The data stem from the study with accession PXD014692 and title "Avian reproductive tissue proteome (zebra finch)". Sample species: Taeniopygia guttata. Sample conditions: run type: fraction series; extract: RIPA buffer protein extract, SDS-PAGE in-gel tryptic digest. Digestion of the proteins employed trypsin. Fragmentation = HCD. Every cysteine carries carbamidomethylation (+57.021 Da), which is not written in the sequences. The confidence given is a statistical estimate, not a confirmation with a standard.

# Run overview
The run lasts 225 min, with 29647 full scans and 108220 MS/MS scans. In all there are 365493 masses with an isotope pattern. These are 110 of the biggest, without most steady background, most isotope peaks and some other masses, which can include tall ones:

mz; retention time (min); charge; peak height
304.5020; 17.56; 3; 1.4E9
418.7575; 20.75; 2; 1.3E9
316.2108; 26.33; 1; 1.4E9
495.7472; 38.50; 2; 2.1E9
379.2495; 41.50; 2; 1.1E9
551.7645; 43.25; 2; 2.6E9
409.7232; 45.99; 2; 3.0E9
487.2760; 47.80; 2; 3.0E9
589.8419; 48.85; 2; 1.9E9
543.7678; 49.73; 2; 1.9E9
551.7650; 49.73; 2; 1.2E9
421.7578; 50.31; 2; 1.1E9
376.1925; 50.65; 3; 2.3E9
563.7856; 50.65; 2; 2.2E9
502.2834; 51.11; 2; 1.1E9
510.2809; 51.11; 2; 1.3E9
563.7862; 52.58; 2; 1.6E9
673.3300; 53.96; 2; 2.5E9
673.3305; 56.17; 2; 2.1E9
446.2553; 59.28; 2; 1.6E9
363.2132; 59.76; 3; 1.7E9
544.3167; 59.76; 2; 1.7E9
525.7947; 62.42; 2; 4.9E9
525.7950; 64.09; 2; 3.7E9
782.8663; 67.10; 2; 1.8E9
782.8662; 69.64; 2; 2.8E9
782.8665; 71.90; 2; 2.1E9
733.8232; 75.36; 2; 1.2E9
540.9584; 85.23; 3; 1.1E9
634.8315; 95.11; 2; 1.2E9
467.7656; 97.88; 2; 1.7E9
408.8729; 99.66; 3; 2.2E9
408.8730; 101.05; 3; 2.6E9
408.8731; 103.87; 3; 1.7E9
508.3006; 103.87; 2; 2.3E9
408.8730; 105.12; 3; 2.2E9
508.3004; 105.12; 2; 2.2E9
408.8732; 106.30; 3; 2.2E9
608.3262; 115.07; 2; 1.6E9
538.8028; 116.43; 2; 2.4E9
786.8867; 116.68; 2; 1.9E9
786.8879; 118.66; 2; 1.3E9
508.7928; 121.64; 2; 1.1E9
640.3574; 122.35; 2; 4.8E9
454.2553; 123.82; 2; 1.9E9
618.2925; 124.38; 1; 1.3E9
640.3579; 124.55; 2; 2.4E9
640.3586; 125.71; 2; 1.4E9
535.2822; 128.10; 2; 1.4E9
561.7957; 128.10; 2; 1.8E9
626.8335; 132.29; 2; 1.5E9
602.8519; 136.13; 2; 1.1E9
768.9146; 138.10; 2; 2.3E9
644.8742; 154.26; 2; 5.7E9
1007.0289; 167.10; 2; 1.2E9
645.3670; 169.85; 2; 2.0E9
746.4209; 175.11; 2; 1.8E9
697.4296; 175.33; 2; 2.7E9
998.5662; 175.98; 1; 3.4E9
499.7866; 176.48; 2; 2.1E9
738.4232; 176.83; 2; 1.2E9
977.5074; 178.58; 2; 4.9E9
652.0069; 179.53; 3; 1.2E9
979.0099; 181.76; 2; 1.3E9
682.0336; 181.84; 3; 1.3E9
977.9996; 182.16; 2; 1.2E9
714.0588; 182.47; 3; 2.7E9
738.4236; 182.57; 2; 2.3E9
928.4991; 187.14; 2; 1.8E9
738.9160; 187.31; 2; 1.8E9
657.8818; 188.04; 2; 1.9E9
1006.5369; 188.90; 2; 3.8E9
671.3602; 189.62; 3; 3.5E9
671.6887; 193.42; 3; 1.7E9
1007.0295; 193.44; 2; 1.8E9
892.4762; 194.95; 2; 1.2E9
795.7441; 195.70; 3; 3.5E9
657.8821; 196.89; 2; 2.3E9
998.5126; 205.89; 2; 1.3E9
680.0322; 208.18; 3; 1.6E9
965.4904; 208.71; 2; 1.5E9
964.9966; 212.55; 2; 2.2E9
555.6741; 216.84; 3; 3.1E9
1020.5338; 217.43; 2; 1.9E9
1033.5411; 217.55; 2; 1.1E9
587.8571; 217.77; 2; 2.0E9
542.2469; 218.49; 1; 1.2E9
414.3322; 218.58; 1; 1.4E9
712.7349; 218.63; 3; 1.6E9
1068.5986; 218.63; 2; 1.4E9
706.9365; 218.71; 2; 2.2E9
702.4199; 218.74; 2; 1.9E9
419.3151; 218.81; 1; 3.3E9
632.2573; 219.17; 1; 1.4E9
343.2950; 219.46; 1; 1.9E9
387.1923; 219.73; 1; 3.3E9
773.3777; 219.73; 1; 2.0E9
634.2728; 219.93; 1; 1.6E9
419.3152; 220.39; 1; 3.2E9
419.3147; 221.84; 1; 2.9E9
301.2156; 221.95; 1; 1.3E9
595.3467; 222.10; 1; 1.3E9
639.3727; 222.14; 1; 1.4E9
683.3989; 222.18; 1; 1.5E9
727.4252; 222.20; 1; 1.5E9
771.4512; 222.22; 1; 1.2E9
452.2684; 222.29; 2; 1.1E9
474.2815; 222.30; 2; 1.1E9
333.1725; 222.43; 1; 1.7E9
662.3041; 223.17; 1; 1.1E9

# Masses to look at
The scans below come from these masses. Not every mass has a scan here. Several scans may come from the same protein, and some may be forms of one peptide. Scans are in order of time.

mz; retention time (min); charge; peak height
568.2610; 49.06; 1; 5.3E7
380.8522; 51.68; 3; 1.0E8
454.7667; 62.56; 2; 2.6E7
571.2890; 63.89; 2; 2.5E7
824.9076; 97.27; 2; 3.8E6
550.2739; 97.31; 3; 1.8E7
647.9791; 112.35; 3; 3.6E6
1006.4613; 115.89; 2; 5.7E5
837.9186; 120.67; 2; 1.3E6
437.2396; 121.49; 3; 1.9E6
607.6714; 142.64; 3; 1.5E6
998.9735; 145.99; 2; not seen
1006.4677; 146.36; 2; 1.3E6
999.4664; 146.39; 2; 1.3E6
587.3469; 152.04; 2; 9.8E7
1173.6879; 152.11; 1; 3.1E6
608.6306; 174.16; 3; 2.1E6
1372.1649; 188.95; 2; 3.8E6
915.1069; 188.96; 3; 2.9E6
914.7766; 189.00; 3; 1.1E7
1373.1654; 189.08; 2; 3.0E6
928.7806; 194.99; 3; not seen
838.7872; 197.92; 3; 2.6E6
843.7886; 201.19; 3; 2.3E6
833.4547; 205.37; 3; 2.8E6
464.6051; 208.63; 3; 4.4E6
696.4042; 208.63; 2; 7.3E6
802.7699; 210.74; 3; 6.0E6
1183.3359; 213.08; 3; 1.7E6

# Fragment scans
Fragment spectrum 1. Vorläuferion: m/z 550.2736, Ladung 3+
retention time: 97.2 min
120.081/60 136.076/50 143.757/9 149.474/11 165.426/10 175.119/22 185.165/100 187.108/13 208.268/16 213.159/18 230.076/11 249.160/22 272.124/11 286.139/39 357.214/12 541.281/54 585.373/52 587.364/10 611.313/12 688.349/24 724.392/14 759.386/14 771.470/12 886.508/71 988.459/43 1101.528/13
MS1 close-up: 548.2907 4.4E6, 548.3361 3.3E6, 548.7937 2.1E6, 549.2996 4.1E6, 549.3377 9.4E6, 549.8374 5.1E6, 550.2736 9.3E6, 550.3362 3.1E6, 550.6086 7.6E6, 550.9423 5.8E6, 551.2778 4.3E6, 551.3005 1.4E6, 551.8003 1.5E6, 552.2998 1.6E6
Explained peaks: [(175.119, "y1"), (541.281, "y5"), (688.349, "y6"), (759.386, "y7"), (988.459, "y9"), (1101.528, "y10"), (286.139, "b3"), (230.076, "ND internal"), (272.124, "GDV internal"), (120.081, "F immonium"), (136.076, "Y immonium")]
Candidate: LGDVYINDAFGTAHR (almost certain, 99%)
Protein: Phosphoglycerate kinase (PGK1, A0A674GTA3)

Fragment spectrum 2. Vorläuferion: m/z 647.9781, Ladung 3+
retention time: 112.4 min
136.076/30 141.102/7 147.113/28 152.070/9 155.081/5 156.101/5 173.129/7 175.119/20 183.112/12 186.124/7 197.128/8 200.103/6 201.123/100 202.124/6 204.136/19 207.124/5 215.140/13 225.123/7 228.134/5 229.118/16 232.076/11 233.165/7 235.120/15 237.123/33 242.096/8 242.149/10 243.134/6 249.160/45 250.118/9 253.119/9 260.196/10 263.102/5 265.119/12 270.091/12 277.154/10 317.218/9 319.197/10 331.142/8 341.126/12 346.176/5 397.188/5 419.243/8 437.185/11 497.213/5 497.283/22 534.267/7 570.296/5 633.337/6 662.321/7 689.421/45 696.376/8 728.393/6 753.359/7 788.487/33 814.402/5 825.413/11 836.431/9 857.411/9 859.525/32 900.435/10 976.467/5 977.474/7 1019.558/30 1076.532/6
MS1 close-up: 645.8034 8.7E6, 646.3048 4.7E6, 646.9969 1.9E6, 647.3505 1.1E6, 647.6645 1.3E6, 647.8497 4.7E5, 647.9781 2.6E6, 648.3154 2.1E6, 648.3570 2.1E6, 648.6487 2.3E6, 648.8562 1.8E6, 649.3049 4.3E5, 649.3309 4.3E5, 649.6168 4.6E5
Explained peaks: [(147.113, "y1"), (260.196, "y2"), (753.359, "y6"), (900.435, "y7"), (857.411, "y14(2+)"), (229.118, "b2"), (570.296, "b5"), (215.140, "y4-17(2+)"), (836.431, "y7-64"), (825.413, "y14-64(2+)"), (201.123, "a2")]
Candidate: DLNARPM(+15.99)EVFM(+15.99)CSVLK (highly likely, 90%)
Protein: small monomeric GTPase (TYSND1, H0Z274)

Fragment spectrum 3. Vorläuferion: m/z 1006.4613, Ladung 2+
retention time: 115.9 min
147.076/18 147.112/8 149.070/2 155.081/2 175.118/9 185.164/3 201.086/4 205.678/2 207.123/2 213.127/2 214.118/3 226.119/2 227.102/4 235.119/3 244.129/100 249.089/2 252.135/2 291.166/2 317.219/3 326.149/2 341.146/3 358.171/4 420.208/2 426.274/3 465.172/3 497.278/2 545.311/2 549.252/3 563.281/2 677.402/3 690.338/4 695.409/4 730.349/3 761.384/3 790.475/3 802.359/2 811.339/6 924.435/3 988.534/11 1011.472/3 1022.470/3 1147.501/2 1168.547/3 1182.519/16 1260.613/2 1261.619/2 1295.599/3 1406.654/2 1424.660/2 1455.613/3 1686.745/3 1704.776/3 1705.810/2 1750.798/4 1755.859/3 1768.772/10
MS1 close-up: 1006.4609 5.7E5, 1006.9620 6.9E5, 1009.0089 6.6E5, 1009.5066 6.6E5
Explained peaks: [(147.112, "y1"), (291.166, "y3"), (420.208, "y4"), (549.252, "y5"), (811.339, "y7"), (924.435, "y8"), (1011.472, "y9"), (1182.519, "y11"), (1295.599, "y12"), (1424.660, "y13"), (1406.654, "y13-18"), (185.164, "a2")]
Candidate: VLNNM(+15.99)EIGNSLFDEEGSK (highly likely, 90%)
Protein: Phosphoglycerate kinase (PGK1, A0A674GTA3)

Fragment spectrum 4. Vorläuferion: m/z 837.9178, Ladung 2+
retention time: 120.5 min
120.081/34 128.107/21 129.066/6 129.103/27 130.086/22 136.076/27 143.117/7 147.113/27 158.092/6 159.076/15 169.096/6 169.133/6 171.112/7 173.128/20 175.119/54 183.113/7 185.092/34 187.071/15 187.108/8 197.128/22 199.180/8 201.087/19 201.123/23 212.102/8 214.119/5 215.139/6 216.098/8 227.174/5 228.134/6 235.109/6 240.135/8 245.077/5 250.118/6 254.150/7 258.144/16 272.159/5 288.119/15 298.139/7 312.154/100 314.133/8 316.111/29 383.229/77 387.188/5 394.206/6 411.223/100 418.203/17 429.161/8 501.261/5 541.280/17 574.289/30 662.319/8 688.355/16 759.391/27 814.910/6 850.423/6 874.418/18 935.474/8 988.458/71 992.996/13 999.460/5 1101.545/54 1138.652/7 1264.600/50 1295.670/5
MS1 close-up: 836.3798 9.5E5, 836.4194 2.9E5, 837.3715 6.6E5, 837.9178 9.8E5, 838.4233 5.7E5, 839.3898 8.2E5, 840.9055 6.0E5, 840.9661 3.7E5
Compared with scan 1, the neutral mass is about 26.02 Da heavier. Shared peaks include that scan's y1, y5, y6, y7, y9 and y10. Moved by the same mass: that scan's b3 to 312.154.
Explained peaks: [(175.119, "y1"), (541.280, "y5"), (688.355, "y6"), (759.391, "y7"), (874.418, "y8"), (988.458, "y9"), (1101.545, "y10"), (1264.600, "y11"), (197.128, "b2"), (312.154, "b3"), (411.223, "b4"), (574.289, "b5"), (158.092, "y1-17"), (169.133, "a2"), (383.229, "a4"), (159.076, "GT internal"), (187.071, "DA internal"), (228.134, "IN internal"), (120.081, "F immonium"), (136.076, "Y immonium")]
Candidate: (+26.02)-LGDVYINDAFGTAHR (highly likely, 90%)
Protein: Phosphoglycerate kinase (PGK1, A0A674GTA3)

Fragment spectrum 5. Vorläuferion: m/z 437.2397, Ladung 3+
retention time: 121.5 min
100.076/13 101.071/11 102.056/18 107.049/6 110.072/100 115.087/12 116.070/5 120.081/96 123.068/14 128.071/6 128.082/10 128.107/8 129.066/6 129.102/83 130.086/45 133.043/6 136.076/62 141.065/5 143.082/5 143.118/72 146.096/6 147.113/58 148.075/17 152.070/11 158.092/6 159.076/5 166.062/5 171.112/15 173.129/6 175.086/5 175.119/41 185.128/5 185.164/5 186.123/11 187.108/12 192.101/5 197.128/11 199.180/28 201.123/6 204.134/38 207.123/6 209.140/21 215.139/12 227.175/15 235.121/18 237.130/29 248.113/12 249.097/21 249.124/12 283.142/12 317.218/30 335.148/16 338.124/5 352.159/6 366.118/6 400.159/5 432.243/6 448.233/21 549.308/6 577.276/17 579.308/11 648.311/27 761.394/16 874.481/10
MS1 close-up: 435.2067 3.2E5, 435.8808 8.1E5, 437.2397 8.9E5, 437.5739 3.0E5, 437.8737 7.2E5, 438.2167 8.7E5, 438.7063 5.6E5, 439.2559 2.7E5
Explained peaks: [(175.119, "y1"), (335.148, "y2"), (448.233, "y3"), (577.276, "y4"), (648.311, "y5"), (761.394, "y6"), (874.481, "y7"), (171.112, "b2"), (549.308, "b5"), (158.092, "y1-17"), (143.118, "a2"), (101.071, "Q immonium"), (102.056, "E immonium"), (110.072, "H immonium"), (133.043, "C(cam) immonium")]
Candidate: GLQHILAEICR (almost certain, 99%)
Protein: Fatty acid synthase (FASN, H0Z0A4)

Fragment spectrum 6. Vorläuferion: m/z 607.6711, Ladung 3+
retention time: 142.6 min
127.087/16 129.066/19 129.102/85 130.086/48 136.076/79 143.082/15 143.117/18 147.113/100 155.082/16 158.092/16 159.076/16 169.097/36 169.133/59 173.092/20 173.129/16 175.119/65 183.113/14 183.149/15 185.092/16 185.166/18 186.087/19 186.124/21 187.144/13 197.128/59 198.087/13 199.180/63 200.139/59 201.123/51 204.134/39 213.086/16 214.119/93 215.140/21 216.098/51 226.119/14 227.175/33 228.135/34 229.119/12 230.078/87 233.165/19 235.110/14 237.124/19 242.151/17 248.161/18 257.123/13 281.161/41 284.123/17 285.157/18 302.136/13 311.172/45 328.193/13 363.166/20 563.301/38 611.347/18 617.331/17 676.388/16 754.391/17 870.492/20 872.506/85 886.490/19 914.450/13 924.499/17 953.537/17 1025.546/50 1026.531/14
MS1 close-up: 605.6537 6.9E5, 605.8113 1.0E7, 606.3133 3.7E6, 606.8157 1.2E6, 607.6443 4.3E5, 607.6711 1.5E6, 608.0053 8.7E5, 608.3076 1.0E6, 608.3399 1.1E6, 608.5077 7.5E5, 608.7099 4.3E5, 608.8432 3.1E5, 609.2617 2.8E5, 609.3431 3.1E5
Explained peaks: [(175.119, "y1"), (617.331, "y5"), (754.391, "y6"), (924.499, "y8"), (1025.546, "y9"), (214.119, "b2"), (285.157, "b3"), (158.092, "y1-17"), (186.124, "a2")]
Candidate: VNAAVDLITGIHTNINR (highly likely, 90%)
Protein: Fatty acid synthase (FASN, H0Z0A4)

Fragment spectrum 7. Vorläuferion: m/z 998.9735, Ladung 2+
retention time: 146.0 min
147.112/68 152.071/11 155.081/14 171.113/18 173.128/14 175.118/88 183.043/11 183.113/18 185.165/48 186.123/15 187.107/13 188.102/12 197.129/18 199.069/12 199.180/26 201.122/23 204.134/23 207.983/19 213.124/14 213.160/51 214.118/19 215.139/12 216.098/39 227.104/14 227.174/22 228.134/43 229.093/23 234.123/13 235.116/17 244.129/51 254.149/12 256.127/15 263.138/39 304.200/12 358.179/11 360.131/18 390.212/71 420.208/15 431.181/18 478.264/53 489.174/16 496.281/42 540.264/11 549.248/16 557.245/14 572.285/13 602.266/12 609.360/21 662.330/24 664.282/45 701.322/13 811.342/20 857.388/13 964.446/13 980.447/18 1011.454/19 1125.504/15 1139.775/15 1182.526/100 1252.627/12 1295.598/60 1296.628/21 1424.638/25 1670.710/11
Explained peaks: [(147.112, "y1"), (420.208, "y4"), (549.248, "y5"), (664.282, "y6"), (811.342, "y7"), (1011.454, "y9"), (1125.504, "y10"), (1182.526, "y11"), (1295.598, "y12"), (1424.638, "y13"), (213.160, "b2"), (572.285, "b5"), (701.322, "b6"), (185.165, "a2"), (360.131, "NNM internal"), (489.174, "NNME internal")]
Candidate: VLNNMEIGNSLFDEEGSK isolated at M+1 (almost certain, 98%)
Protein: Phosphoglycerate kinase (PGK1, A0A674GTA3)

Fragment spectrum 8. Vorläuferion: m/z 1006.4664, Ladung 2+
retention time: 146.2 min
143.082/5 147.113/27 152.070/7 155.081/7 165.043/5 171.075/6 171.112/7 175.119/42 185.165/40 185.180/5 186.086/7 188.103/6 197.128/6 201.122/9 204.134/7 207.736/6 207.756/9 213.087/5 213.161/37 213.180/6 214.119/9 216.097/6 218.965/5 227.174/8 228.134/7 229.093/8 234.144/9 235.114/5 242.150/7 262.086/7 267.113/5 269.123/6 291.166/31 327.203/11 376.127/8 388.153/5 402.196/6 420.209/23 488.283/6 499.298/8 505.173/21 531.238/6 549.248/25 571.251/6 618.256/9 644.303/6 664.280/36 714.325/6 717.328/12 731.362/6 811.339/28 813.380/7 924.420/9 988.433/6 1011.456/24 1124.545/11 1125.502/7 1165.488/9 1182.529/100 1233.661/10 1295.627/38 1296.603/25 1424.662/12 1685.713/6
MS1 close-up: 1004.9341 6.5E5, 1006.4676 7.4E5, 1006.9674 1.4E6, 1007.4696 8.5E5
Same precursor as scan 3, but 30 min later. The peaks in common include that scan's y4, y5, y7, y8, y9, y11, y12 and y13.
Explained peaks: [(147.113, "y1"), (234.144, "y2"), (291.166, "y3"), (420.209, "y4"), (549.248, "y5"), (664.280, "y6"), (811.339, "y7"), (924.420, "y8"), (1011.456, "y9"), (1125.502, "y10"), (1182.529, "y11"), (1295.627, "y12"), (1424.662, "y13"), (1685.713, "y15"), (213.161, "b2"), (327.203, "b3"), (717.328, "b6"), (402.196, "y4-18"), (531.238, "y5-18"), (1165.488, "y11-17"), (571.251, "b5-17"), (813.380, "b7-17"), (185.165, "a2"), (171.112, "IG internal"), (201.122, "SL internal"), (228.134, "LN internal"), (229.093, "NN internal"), (262.086, "NM(+15.99) internal"), (376.127, "NNM(+15.99) internal"), (505.173, "NNM(+15.99)E internal")]
Candidate: VLNNM(+15.99)EIGNSLFDEEGSK (almost certain, 99%)
Protein: Phosphoglycerate kinase (PGK1, A0A674GTA3)

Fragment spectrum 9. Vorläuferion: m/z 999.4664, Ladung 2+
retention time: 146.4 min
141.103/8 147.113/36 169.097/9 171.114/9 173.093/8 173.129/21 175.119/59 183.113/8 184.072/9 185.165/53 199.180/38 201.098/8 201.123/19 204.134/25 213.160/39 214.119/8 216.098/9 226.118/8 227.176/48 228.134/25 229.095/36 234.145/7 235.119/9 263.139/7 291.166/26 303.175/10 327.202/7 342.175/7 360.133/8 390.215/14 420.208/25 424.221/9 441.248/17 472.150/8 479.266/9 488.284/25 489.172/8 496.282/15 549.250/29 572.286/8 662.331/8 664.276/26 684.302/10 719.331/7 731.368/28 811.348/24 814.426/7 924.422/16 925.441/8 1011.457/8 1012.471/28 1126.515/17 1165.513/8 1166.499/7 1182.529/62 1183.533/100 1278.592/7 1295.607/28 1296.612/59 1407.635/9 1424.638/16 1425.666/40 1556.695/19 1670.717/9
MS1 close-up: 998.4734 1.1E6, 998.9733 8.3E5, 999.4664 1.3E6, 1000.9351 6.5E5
Explained peaks: [(147.113, "y1"), (234.145, "y2"), (291.166, "y3"), (420.208, "y4"), (549.250, "y5"), (664.276, "y6"), (811.348, "y7"), (924.422, "y8"), (1011.457, "y9"), (1182.529, "y11"), (1295.607, "y12"), (1424.638, "y13"), (213.160, "b2"), (327.202, "b3"), (441.248, "b4"), (572.286, "b5"), (1165.513, "y11-17"), (1278.592, "y12-17"), (1407.635, "y13-17"), (424.221, "b4-17"), (684.302, "b6-17"), (185.165, "a2"), (342.175, "LNN internal"), (360.133, "NNM internal"), (489.172, "NNME internal"), (1183.533, "y11 iso1"), (1296.612, "y12 iso1")]
Candidate: VLNNMEIGNSLFDEEGSK isolated at M+2 (highly likely, 95%)
Protein: Phosphoglycerate kinase (PGK1, A0A674GTA3)

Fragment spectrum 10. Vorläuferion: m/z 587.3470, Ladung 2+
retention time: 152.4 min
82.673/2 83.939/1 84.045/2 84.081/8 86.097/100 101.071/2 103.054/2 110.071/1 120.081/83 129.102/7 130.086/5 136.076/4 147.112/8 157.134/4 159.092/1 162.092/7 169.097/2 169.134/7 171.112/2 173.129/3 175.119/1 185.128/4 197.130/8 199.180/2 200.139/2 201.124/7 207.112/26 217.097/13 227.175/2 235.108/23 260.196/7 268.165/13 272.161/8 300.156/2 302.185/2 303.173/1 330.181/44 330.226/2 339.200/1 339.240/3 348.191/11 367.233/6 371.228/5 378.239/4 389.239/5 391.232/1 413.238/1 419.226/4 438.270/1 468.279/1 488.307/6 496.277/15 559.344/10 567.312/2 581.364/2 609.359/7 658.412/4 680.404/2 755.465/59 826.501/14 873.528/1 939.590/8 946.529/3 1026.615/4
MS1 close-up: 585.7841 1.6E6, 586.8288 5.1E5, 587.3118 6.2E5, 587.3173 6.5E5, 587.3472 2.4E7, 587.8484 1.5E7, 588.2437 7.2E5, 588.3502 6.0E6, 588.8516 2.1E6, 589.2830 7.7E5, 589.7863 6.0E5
Explained peaks: [(147.112, "y1"), (260.196, "y2"), (389.239, "y3"), (488.307, "y4"), (559.344, "y5"), (658.412, "y6"), (755.465, "y7"), (378.239, "y7(2+)"), (826.501, "y8"), (939.590, "y9"), (1026.615, "y10"), (235.108, "b2"), (348.191, "b3"), (419.226, "b4"), (129.102, "y1-18"), (130.086, "y1-17"), (371.228, "y3-18"), (217.097, "b2-18"), (330.181, "b3-18"), (207.112, "a2"), (391.232, "a4"), (157.134, "LA-28 internal"), (169.097, "AP internal"), (169.134, "PV-28 internal"), (171.112, "VA internal"), (173.129, "SL-28 internal"), (185.128, "LA internal"), (197.130, "PV internal"), (201.124, "SL internal"), (268.165, "APV internal"), (272.161, "SLA internal"), (300.156, "AVE internal"), (339.200, "APVA internal"), (367.233, "PVAV internal"), (413.238, "AVEL internal"), (496.277, "PVAVE internal"), (609.359, "PVAVEL internal"), (84.045, "E-18 immonium"), (84.081, "K-17 immonium"), (86.097, "L/I immonium"), (120.081, "F immonium")]
Candidate: FSLAPVAVELK (almost certain, 99%)
Protein: Phosphoglycerate kinase (PGK1, A0A674GTA3)

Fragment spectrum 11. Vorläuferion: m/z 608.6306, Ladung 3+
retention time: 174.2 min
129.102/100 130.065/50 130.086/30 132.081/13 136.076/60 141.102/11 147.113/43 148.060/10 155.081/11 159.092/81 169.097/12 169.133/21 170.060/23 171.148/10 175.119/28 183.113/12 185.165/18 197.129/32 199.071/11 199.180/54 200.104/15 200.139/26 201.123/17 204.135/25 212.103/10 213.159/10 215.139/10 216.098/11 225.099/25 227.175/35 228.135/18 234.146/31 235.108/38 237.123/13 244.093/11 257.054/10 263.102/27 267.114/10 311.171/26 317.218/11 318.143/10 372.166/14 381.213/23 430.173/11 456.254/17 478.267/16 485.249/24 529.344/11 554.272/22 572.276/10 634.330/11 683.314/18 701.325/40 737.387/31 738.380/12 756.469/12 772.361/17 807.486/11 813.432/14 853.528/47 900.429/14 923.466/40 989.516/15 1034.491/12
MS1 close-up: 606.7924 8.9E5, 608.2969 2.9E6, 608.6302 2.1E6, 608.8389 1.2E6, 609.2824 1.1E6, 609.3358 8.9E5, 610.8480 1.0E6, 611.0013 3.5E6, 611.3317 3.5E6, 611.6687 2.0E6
Explained peaks: [(147.113, "y1"), (234.146, "y2"), (381.213, "y3"), (737.387, "y6"), (923.466, "y7"), (225.099, "b2"), (372.166, "b3"), (485.249, "b4"), (572.276, "b5"), (701.325, "b6"), (772.361, "b7"), (900.429, "b8"), (129.102, "y1-18"), (130.086, "y1-17"), (1034.491, "y8-17"), (554.272, "b5-18"), (683.314, "b6-18"), (430.173, "WEN internal"), (159.092, "W immonium")]
Candidate: HSFLSEAQWENLFSK isolated at M+1 (almost certain, 99%)
Protein: Fatty acid synthase (FASN, H0Z0A4)

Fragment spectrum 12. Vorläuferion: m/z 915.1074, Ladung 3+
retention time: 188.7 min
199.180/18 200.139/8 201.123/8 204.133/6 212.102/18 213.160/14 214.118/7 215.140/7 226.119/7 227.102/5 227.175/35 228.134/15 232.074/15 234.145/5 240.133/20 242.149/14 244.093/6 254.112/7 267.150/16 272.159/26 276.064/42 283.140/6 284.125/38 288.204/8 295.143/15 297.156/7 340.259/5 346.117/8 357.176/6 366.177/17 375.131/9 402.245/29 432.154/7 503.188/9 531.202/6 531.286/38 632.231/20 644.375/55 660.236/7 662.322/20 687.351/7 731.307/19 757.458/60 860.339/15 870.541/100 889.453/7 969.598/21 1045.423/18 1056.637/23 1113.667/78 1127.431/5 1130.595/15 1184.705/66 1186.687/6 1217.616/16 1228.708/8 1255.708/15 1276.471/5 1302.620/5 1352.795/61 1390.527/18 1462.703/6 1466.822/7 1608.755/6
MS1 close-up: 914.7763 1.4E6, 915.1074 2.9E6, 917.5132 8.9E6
Explained peaks: [(288.204, "y2"), (402.245, "y3"), (531.286, "y4"), (644.375, "y5"), (757.458, "y6"), (870.541, "y7"), (969.598, "y8"), (1056.637, "y9"), (1113.667, "y10"), (1184.705, "y11"), (1352.795, "y13"), (1466.822, "y14"), (276.064, "b2"), (375.131, "b3"), (432.154, "b4"), (503.188, "b5"), (632.231, "b6"), (731.307, "b7"), (860.339, "b8"), (1045.423, "b10"), (1276.471, "b12"), (1390.527, "b13"), (199.180, "IL-28 internal"), (200.139, "NL-28 internal"), (212.102, "NP internal"), (213.160, "VI internal"), (227.175, "IL internal"), (228.134, "NL internal"), (232.074, "AC internal"), (240.133, "PAA internal"), (244.093, "EN internal"), (283.140, "ANP internal"), (297.156, "PAAG internal"), (340.259, "ILL internal"), (346.117, "NAC internal"), (357.176, "LEN internal")]
Candidate: DCVGAEVENACANPAAGSVILLENLR isolated at M+1 (highly likely, 90%); else DCVGAEVENACAN(+0.98)PAAGSVILLENLR (less likely, 5%)
Protein: Phosphoglycerate kinase (PGK1, A0A674GTA3)

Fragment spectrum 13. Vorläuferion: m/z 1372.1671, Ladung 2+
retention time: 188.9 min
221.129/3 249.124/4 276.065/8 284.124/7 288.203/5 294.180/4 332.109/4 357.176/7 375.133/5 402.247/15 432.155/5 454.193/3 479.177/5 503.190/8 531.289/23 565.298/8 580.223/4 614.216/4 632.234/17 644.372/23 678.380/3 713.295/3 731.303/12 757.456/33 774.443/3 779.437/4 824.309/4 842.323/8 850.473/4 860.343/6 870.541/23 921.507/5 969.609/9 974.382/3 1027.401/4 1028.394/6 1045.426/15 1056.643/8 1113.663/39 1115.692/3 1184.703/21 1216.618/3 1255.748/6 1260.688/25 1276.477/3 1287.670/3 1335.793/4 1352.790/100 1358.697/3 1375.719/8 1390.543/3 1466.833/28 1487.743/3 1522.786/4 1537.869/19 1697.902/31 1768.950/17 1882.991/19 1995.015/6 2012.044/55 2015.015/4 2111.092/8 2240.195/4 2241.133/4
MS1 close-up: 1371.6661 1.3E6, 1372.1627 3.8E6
Explained peaks: [(288.203, "y2"), (402.247, "y3"), (531.289, "y4"), (644.372, "y5"), (757.456, "y6"), (870.541, "y7"), (969.609, "y8"), (1056.643, "y9"), (1113.663, "y10"), (1184.703, "y11"), (1255.748, "y12"), (1352.790, "y13"), (1466.833, "y14"), (1537.869, "y15"), (1697.902, "y16"), (1768.950, "y17"), (1882.991, "y18"), (2111.092, "y20"), (276.065, "b2"), (375.133, "b3"), (432.155, "b4"), (503.190, "b5"), (632.234, "b6"), (731.303, "b7"), (860.343, "b8"), (974.382, "b9"), (1045.426, "b10"), (1390.543, "b13"), (713.295, "b7-18"), (1028.394, "b10-17"), (357.176, "LEN internal")]
Candidate: DCVGAEVENACANPAAGSVILLENLR isolated at M+1 (almost certain, 99%)
Protein: Phosphoglycerate kinase (PGK1, A0A674GTA3)

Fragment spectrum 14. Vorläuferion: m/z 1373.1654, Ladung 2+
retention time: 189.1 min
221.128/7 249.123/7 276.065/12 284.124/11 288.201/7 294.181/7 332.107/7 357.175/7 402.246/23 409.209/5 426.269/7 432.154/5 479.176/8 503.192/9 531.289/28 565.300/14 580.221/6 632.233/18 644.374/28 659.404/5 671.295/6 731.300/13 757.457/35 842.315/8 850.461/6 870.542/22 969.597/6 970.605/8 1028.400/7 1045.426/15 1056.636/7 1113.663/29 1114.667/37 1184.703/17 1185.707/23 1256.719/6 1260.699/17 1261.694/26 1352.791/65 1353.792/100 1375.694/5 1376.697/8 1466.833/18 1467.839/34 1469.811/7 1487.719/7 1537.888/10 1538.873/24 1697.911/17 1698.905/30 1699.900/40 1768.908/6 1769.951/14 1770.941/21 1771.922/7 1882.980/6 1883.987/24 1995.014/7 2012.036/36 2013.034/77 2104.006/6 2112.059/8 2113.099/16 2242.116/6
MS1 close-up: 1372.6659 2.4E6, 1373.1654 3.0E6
Explained peaks: [(288.201, "y2"), (402.246, "y3"), (531.289, "y4"), (644.374, "y5"), (757.457, "y6"), (870.542, "y7"), (1056.636, "y9"), (1113.663, "y10"), (1184.703, "y11"), (1352.791, "y13"), (1466.833, "y14"), (1697.911, "y16"), (1882.980, "y18"), (2012.036, "y19"), (276.065, "b2"), (432.154, "b4"), (503.192, "b5"), (632.233, "b6"), (731.300, "b7"), (1045.426, "b10"), (1995.014, "y19-17"), (1028.400, "b10-17"), (357.175, "LEN internal"), (1114.667, "y10 iso1"), (1185.707, "y11 iso1"), (1353.792, "y13 iso1"), (1467.839, "y14 iso1"), (1698.905, "y16 iso1"), (1699.900, "y16 iso2"), (1883.987, "y18 iso1"), (2013.034, "y19 iso1")]
Candidate: DCVGAEVENACANPAAGSVILLENLR isolated at M+3 (highly likely, 90%); else DCVGAEVENACAN(+0.98)PAAGSVILLENLR isolated at M+2 (less likely, 10%)
Protein: Phosphoglycerate kinase (PGK1, A0A674GTA3)

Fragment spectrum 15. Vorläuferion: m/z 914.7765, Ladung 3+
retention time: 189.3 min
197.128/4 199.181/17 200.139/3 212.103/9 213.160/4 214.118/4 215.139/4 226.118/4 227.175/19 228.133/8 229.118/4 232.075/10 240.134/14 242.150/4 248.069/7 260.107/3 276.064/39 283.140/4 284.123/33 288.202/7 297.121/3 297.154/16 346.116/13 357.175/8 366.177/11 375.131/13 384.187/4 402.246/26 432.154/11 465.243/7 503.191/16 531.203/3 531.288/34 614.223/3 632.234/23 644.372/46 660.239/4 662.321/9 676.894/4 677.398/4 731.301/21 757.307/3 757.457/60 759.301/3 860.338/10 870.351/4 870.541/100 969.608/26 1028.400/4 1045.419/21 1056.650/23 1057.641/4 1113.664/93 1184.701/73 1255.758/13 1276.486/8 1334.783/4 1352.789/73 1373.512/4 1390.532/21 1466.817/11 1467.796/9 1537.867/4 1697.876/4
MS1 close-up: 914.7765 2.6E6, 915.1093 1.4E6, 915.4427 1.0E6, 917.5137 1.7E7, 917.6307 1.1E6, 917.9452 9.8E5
Explained peaks: [(288.202, "y2"), (402.246, "y3"), (531.288, "y4"), (644.372, "y5"), (757.457, "y6"), (870.541, "y7"), (969.608, "y8"), (1056.650, "y9"), (1113.664, "y10"), (1184.701, "y11"), (1352.789, "y13"), (676.894, "y13(2+)"), (1466.817, "y14"), (1537.867, "y15"), (1697.876, "y16"), (276.064, "b2"), (375.131, "b3"), (432.154, "b4"), (503.191, "b5"), (632.234, "b6"), (731.301, "b7"), (860.338, "b8"), (1045.419, "b10"), (1276.486, "b12"), (1390.532, "b13"), (1334.783, "y13-18"), (614.223, "b6-18"), (1028.400, "b10-17"), (1373.512, "b13-17"), (248.069, "a2"), (199.181, "IL-28 internal"), (200.139, "NL-28 internal"), (212.103, "NP internal"), (213.160, "VI internal"), (227.175, "IL internal"), (228.133, "NL internal"), (229.118, "EV internal"), (232.075, "AC internal"), (240.134, "PAA internal"), (260.107, "CV internal"), (283.140, "ANP internal"), (297.154, "PAAG internal"), (346.116, "NAC internal"), (357.175, "LEN internal"), (384.187, "PAAGS internal"), (677.398, "y13(2+) iso1")]
Candidate: DCVGAEVENACANPAAGSVILLENLR (almost certain, 99%)
Protein: Phosphoglycerate kinase (PGK1, A0A674GTA3)

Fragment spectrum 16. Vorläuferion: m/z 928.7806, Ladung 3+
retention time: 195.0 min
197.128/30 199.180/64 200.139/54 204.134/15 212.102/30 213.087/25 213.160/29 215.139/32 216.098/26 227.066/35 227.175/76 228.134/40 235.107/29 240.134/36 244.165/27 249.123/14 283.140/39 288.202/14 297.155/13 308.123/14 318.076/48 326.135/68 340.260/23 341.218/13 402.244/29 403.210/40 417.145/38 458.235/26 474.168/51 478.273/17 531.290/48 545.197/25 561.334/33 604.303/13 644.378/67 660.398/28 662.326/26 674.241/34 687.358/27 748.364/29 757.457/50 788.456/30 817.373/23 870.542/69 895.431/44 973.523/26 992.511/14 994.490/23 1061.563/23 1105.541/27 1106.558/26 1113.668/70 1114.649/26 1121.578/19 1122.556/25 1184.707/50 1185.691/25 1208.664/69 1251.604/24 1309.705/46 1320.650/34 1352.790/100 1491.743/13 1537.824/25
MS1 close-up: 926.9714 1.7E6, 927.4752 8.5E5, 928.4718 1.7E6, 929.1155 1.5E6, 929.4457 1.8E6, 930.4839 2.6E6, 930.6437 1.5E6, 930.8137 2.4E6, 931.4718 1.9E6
Relative to scan 15, the neutral mass is about 42.01 Da heavier. The peaks in common include scan 15's y3, y4, y5, y6, y7, y10, y11 and y13. Moved by the same mass: scan 15's b2 to 318.076, b3 to 417.145, b4 to 474.168, b5 to 545.197, b6 to 674.241.
Explained peaks: [(288.202, "y2"), (402.244, "y3"), (531.290, "y4"), (644.378, "y5"), (757.457, "y6"), (870.542, "y7"), (1113.668, "y10"), (1184.707, "y11"), (1352.790, "y13"), (318.076, "b2"), (417.145, "b3"), (474.168, "b4"), (545.197, "b5"), (674.241, "b6"), (216.098, "AGS internal"), (228.134, "VGA internal"), (240.134, "PAA internal"), (283.140, "ANP internal"), (297.155, "PAAG internal"), (340.260, "ILL internal")]
Candidate: (+42.01)-DCVGAEVENACANPAAGSVILLENLR (highly likely, 90%)
Protein: Phosphoglycerate kinase (PGK1, A0A674GTA3)

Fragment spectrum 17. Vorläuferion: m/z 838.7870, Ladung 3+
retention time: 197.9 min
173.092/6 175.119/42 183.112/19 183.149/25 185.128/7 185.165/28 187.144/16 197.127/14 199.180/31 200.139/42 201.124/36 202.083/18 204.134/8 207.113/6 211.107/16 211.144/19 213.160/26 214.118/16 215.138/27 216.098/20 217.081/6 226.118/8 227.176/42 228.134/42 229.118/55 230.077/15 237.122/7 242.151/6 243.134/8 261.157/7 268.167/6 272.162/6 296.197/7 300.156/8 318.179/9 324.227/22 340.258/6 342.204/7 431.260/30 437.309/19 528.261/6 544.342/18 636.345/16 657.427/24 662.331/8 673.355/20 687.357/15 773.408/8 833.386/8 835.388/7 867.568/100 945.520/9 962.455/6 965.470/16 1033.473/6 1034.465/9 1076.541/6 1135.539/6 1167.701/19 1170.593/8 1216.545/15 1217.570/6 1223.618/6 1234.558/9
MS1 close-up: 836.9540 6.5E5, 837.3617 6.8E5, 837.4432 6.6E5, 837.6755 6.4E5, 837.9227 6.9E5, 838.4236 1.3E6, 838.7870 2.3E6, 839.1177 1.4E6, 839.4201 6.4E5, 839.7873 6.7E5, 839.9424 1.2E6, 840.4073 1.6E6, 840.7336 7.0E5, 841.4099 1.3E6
Explained peaks: [(261.157, "y2"), (318.179, "y3"), (431.260, "y4"), (544.342, "y5"), (657.427, "y6"), (867.568, "y8"), (1167.701, "y11"), (229.118, "b2"), (342.204, "b3"), (528.261, "b5"), (1234.558, "b11"), (211.107, "b2-18"), (1216.545, "b11-18"), (201.124, "a2"), (300.156, "LN(+0.98)A internal"), (324.227, "PIL internal"), (340.258, "ILI internal"), (437.309, "PILI internal")]
Candidate: VELN(+0.98)ALM(+15.99)TDETISNVPILILGNK (highly likely, 95%)
Protein: small monomeric GTPase (TYSND1, H0Z274)

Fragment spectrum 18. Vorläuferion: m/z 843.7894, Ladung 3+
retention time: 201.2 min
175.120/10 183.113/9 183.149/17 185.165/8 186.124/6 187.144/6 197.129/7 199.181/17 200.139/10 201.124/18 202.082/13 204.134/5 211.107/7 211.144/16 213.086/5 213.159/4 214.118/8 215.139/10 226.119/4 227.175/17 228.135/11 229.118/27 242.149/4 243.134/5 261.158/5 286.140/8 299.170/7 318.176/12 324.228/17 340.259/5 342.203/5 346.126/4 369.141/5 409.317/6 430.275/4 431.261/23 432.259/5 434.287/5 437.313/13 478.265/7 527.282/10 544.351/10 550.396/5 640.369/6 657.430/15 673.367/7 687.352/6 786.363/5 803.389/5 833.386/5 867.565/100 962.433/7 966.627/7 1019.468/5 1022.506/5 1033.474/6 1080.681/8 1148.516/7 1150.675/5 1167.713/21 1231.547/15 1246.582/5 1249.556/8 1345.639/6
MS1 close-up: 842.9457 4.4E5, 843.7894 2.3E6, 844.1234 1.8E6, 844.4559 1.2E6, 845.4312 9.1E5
Compared with scan 17, this peptide measures about 15.01 Da heavier. The peaks in common include scan 17's b3, y2, y3, y4, y5, y6, y8 and y11. Shifted by that mass: scan 17's b11 to 1249.556.
Explained peaks: [(261.158, "y2"), (318.176, "y3"), (431.261, "y4"), (544.351, "y5"), (657.430, "y6"), (867.565, "y8"), (434.287, "y8(2+)"), (966.627, "y9"), (1080.681, "y10"), (1167.713, "y11"), (229.118, "b2"), (342.203, "b3"), (527.282, "b5"), (640.369, "b6"), (803.389, "b7"), (1019.468, "b9"), (1148.516, "b10"), (1249.556, "b11"), (1150.675, "y11-17"), (211.107, "b2-18"), (786.363, "b7-17"), (1231.547, "b11-18"), (1345.639, "b12-17"), (201.124, "a2"), (183.149, "PI-28 internal"), (186.124, "NV-28 internal"), (187.144, "TI-28 internal"), (197.129, "VP internal"), (199.181, "IL-28 internal"), (200.139, "LN-28 internal"), (202.082, "SN internal"), (211.144, "PI internal"), (214.118, "NV internal"), (215.139, "TI internal"), (227.175, "IL internal"), (228.135, "LN internal"), (243.134, "EL internal"), (299.170, "LNA internal"), (324.228, "PIL internal"), (340.259, "ILI internal"), (346.126, "TDE internal"), (437.313, "PILI internal"), (550.396, "PILIL internal")]
Candidate: VELNALM(+31.99)TDETISNVPILILGNK (highly likely, 90%)
Protein: small monomeric GTPase (TYSND1, H0Z274)

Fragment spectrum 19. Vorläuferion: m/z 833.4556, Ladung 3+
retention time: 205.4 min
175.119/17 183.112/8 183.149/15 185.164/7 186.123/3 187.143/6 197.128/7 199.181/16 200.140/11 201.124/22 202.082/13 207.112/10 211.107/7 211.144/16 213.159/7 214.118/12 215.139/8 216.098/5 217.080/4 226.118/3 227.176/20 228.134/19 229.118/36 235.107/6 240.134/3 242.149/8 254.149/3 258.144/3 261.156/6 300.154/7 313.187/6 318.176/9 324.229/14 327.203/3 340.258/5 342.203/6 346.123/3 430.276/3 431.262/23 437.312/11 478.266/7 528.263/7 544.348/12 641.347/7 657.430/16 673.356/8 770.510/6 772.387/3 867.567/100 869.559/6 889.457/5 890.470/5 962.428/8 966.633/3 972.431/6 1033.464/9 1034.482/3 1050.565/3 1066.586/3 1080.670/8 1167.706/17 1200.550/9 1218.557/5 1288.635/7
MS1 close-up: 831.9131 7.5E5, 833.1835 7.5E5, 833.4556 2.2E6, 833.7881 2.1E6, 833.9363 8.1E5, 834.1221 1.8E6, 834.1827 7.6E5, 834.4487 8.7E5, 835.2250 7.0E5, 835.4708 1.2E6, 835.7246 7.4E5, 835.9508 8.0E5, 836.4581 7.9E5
Against scan 17, the neutral mass is about 15.99 Da lighter. Shared peaks include scan 17's b5, y2, y3, y4, y5, y6, y8 and y11. Shifted by that mass: scan 17's b11 to 1218.557.
Explained peaks: [(261.156, "y2"), (318.176, "y3"), (431.262, "y4"), (544.348, "y5"), (657.430, "y6"), (770.510, "y7"), (867.567, "y8"), (966.633, "y9"), (1080.670, "y10"), (1167.706, "y11"), (229.118, "b2"), (342.203, "b3"), (528.263, "b5"), (641.347, "b6"), (772.387, "b7"), (1218.557, "b11"), (211.107, "b2-18"), (1200.550, "b11-18"), (201.124, "a2"), (183.149, "PI-28 internal"), (186.123, "NV-28 internal"), (187.143, "TI-28 internal"), (197.128, "VP internal"), (199.181, "IL-28 internal"), (202.082, "SN internal"), (211.144, "PI internal"), (214.118, "NV internal"), (215.139, "TI internal"), (217.080, "TD internal"), (227.176, "IL internal"), (300.154, "LN(+0.98)A internal"), (324.229, "PIL internal"), (340.258, "ILI internal"), (346.123, "TDE internal"), (437.312, "PILI internal")]
Candidate: VELN(+0.98)ALMTDETISNVPILILGNK (almost certain, 98%)
Protein: small monomeric GTPase (TYSND1, H0Z274)

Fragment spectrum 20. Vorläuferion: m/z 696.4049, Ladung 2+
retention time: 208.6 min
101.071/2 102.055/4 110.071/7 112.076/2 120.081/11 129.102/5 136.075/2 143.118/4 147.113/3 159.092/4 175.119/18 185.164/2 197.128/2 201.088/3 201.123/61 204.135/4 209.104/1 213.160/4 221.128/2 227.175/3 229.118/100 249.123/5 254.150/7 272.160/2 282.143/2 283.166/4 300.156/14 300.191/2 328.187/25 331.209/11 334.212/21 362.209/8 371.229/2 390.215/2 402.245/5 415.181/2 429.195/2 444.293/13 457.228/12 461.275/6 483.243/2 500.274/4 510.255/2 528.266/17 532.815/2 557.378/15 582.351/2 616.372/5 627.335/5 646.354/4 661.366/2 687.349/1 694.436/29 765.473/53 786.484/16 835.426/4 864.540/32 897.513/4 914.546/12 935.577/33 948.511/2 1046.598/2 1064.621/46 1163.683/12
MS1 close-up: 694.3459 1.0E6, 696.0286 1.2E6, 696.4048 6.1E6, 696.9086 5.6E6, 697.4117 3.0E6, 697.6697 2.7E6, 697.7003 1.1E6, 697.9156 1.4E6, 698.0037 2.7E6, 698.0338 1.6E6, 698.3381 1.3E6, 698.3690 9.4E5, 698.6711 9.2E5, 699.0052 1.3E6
Explained peaks: [(175.119, "y1"), (331.209, "y3"), (444.293, "y4"), (557.378, "y5"), (694.436, "y6"), (765.473, "y7"), (864.540, "y8"), (935.577, "y9"), (1064.621, "y10"), (532.815, "y10(2+)"), (1163.683, "y11"), (582.351, "y11(2+)"), (229.118, "b2"), (328.187, "b3"), (457.228, "b4"), (528.266, "b5"), (627.335, "b6"), (835.426, "b8"), (948.511, "b9"), (510.255, "b5-18"), (201.123, "a2"), (300.191, "a3"), (500.274, "a5"), (185.164, "LV-28 internal"), (201.088, "EA internal"), (209.104, "AH internal"), (213.160, "LV internal"), (227.175, "IL internal"), (282.143, "VEA-18 internal"), (300.156, "VEA internal"), (102.055, "E immonium"), (110.071, "H immonium")]
Candidate: DLVEAVAHILGVR (almost certain, 99%)
Protein: Fatty acid synthase (FASN, H0Z0A4)

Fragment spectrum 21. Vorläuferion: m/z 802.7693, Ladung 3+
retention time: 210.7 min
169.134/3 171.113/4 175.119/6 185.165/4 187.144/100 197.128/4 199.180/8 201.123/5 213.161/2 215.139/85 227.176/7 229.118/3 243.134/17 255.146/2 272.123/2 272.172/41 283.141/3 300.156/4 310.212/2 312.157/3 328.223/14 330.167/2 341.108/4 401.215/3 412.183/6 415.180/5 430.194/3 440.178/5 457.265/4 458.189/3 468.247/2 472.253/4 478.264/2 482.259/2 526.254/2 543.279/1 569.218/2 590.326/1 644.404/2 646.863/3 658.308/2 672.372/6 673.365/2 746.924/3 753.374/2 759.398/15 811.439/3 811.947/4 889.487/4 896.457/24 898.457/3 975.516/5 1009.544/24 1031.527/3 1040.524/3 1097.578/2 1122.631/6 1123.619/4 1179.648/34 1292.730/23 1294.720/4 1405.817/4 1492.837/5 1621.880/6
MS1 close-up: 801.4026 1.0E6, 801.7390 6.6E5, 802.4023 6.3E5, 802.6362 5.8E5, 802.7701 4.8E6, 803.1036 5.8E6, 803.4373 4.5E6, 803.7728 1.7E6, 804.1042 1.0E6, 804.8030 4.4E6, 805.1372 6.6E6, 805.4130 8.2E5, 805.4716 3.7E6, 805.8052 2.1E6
Explained peaks: [(175.119, "y1"), (272.172, "y2"), (401.215, "y3"), (472.253, "y4"), (672.372, "y6"), (759.398, "y7"), (896.457, "y8"), (1009.544, "y9"), (1122.631, "y10"), (1179.648, "y11"), (590.326, "y11(2+)"), (1292.730, "y12"), (646.863, "y12(2+)"), (1405.817, "y13"), (1492.837, "y14"), (746.924, "y14(2+)"), (1621.880, "y15"), (811.439, "y15(2+)"), (889.487, "y17(2+)"), (975.516, "y19(2+)"), (215.139, "b2"), (328.223, "b3"), (457.265, "b4"), (255.146, "y2-17"), (1031.527, "y20-17(2+)"), (197.128, "b2-18"), (310.212, "b3-18"), (187.144, "a2"), (171.113, "IG internal"), (199.180, "LL-28 internal"), (201.123, "SI internal"), (227.176, "LL internal"), (229.118, "VE internal"), (243.134, "LE internal"), (272.123, "DGV internal"), (300.156, "LEG internal"), (312.157, "ESI-18 internal"), (330.167, "ESI internal"), (415.180, "LEGD internal"), (811.947, "y15(2+) iso1")]
Candidate: TLLEGDGVESIIGIIHSSLAEPR (almost certain, 99%)
Protein: Fatty acid synthase (FASN, H0Z0A4)

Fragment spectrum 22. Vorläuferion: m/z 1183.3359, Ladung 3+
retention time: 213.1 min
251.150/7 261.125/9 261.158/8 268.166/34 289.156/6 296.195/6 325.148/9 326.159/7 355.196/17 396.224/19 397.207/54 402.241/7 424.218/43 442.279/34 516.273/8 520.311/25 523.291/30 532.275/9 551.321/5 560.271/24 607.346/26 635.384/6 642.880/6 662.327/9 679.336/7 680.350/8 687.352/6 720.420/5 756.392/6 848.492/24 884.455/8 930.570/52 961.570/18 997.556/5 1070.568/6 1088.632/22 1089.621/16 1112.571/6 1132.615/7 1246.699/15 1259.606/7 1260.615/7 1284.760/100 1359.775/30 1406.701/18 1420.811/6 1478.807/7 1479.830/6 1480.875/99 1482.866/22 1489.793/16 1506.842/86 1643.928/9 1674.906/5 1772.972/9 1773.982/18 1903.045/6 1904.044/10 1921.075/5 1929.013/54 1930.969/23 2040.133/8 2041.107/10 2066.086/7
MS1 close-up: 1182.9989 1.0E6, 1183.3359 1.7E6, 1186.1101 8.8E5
Explained peaks: [(520.311, "y4"), (607.346, "y5"), (720.420, "y6"), (930.570, "y8"), (1088.632, "y10"), (1284.760, "y12"), (642.880, "y12(2+)"), (1480.875, "y14"), (1643.928, "y15"), (1772.972, "y16"), (2040.133, "y19"), (251.150, "b2"), (635.384, "b6"), (848.492, "b8"), (961.570, "b9"), (1246.699, "b12"), (1359.775, "b13"), (1506.842, "b14"), (1674.906, "b16"), (1773.982, "b17"), (1903.045, "b18"), (2066.086, "b19"), (1489.793, "b14-17"), (261.125, "YP internal"), (261.158, "LF internal"), (268.166, "PAV internal"), (296.195, "VPV internal"), (355.196, "PVGT internal"), (397.207, "PAVE internal"), (551.321, "PVPVGT internal"), (560.271, "PAVEY internal"), (1904.044, "b18 iso1")]
Candidate: IHLTGINVLGNNLFPAVEYPVPVGTPLISPYIK isolated at M+2 (almost certain, 99%)
Protein: Fatty acid synthase (FASN, H0Z0A4)

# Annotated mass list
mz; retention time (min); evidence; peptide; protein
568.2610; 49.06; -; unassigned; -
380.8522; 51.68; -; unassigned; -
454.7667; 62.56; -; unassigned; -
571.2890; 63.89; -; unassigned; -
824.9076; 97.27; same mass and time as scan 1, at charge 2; LGDVYINDAFGTAHR; PGK1
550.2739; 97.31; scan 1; LGDVYINDAFGTAHR; PGK1
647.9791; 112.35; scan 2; DLNARPM(+15.99)EVFM(+15.99)CSVLK; TYSND1
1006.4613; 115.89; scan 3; VLNNM(+15.99)EIGNSLFDEEGSK; PGK1
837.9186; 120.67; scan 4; (+26.02)-LGDVYINDAFGTAHR; PGK1
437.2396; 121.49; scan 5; GLQHILAEICR; FASN
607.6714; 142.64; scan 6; VNAAVDLITGIHTNINR; FASN
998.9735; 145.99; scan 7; VLNNMEIGNSLFDEEGSK isolated at M+1; PGK1
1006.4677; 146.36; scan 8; VLNNM(+15.99)EIGNSLFDEEGSK; PGK1
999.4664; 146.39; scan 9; VLNNMEIGNSLFDEEGSK isolated at M+2; PGK1
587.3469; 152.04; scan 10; FSLAPVAVELK; PGK1
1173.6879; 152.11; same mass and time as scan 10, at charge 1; FSLAPVAVELK; PGK1
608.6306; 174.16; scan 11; HSFLSEAQWENLFSK isolated at M+1; FASN
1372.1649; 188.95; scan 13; DCVGAEVENACANPAAGSVILLENLR isolated at M+1; PGK1
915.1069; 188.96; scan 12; DCVGAEVENACANPAAGSVILLENLR isolated at M+1; PGK1
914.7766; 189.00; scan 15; DCVGAEVENACANPAAGSVILLENLR; PGK1
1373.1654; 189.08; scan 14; DCVGAEVENACANPAAGSVILLENLR isolated at M+3; PGK1
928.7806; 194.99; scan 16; (+42.01)-DCVGAEVENACANPAAGSVILLENLR; PGK1
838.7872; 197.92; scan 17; VELN(+0.98)ALM(+15.99)TDETISNVPILILGNK; TYSND1
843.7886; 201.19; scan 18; VELNALM(+31.99)TDETISNVPILILGNK; TYSND1
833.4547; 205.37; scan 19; VELN(+0.98)ALMTDETISNVPILILGNK; TYSND1
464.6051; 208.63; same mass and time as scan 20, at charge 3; DLVEAVAHILGVR; FASN
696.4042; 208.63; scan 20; DLVEAVAHILGVR; FASN
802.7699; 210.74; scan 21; TLLEGDGVESIIGIIHSSLAEPR; FASN
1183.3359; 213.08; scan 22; IHLTGINVLGNNLFPAVEYPVPVGTPLISPYIK isolated at M+2; FASN

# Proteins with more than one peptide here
- Scans 1, 3, 4, 7, 8, 9, 10, 12, 13, 14, 15 and 16: 4 peptides of Phosphoglycerate kinase (PGK1, A0A674GTA3). These scans cover residues 76-86, 98-123, 157-171 and 247-264 of its 441 residues.
- Scans 2, 17, 18 and 19: 2 peptides of small monomeric GTPase (TYSND1, H0Z274). These scans cover residues 113-135 and 167-182 of its 198 residues.
- Scans 5, 6, 11, 20, 21 and 22: 6 peptides of Fatty acid synthase (FASN, H0Z0A4). These scans cover residues 802-834, 1182-1192, 1374-1388, 2130-2142, 2400-2416 and 2486-2508 of its 2514 residues.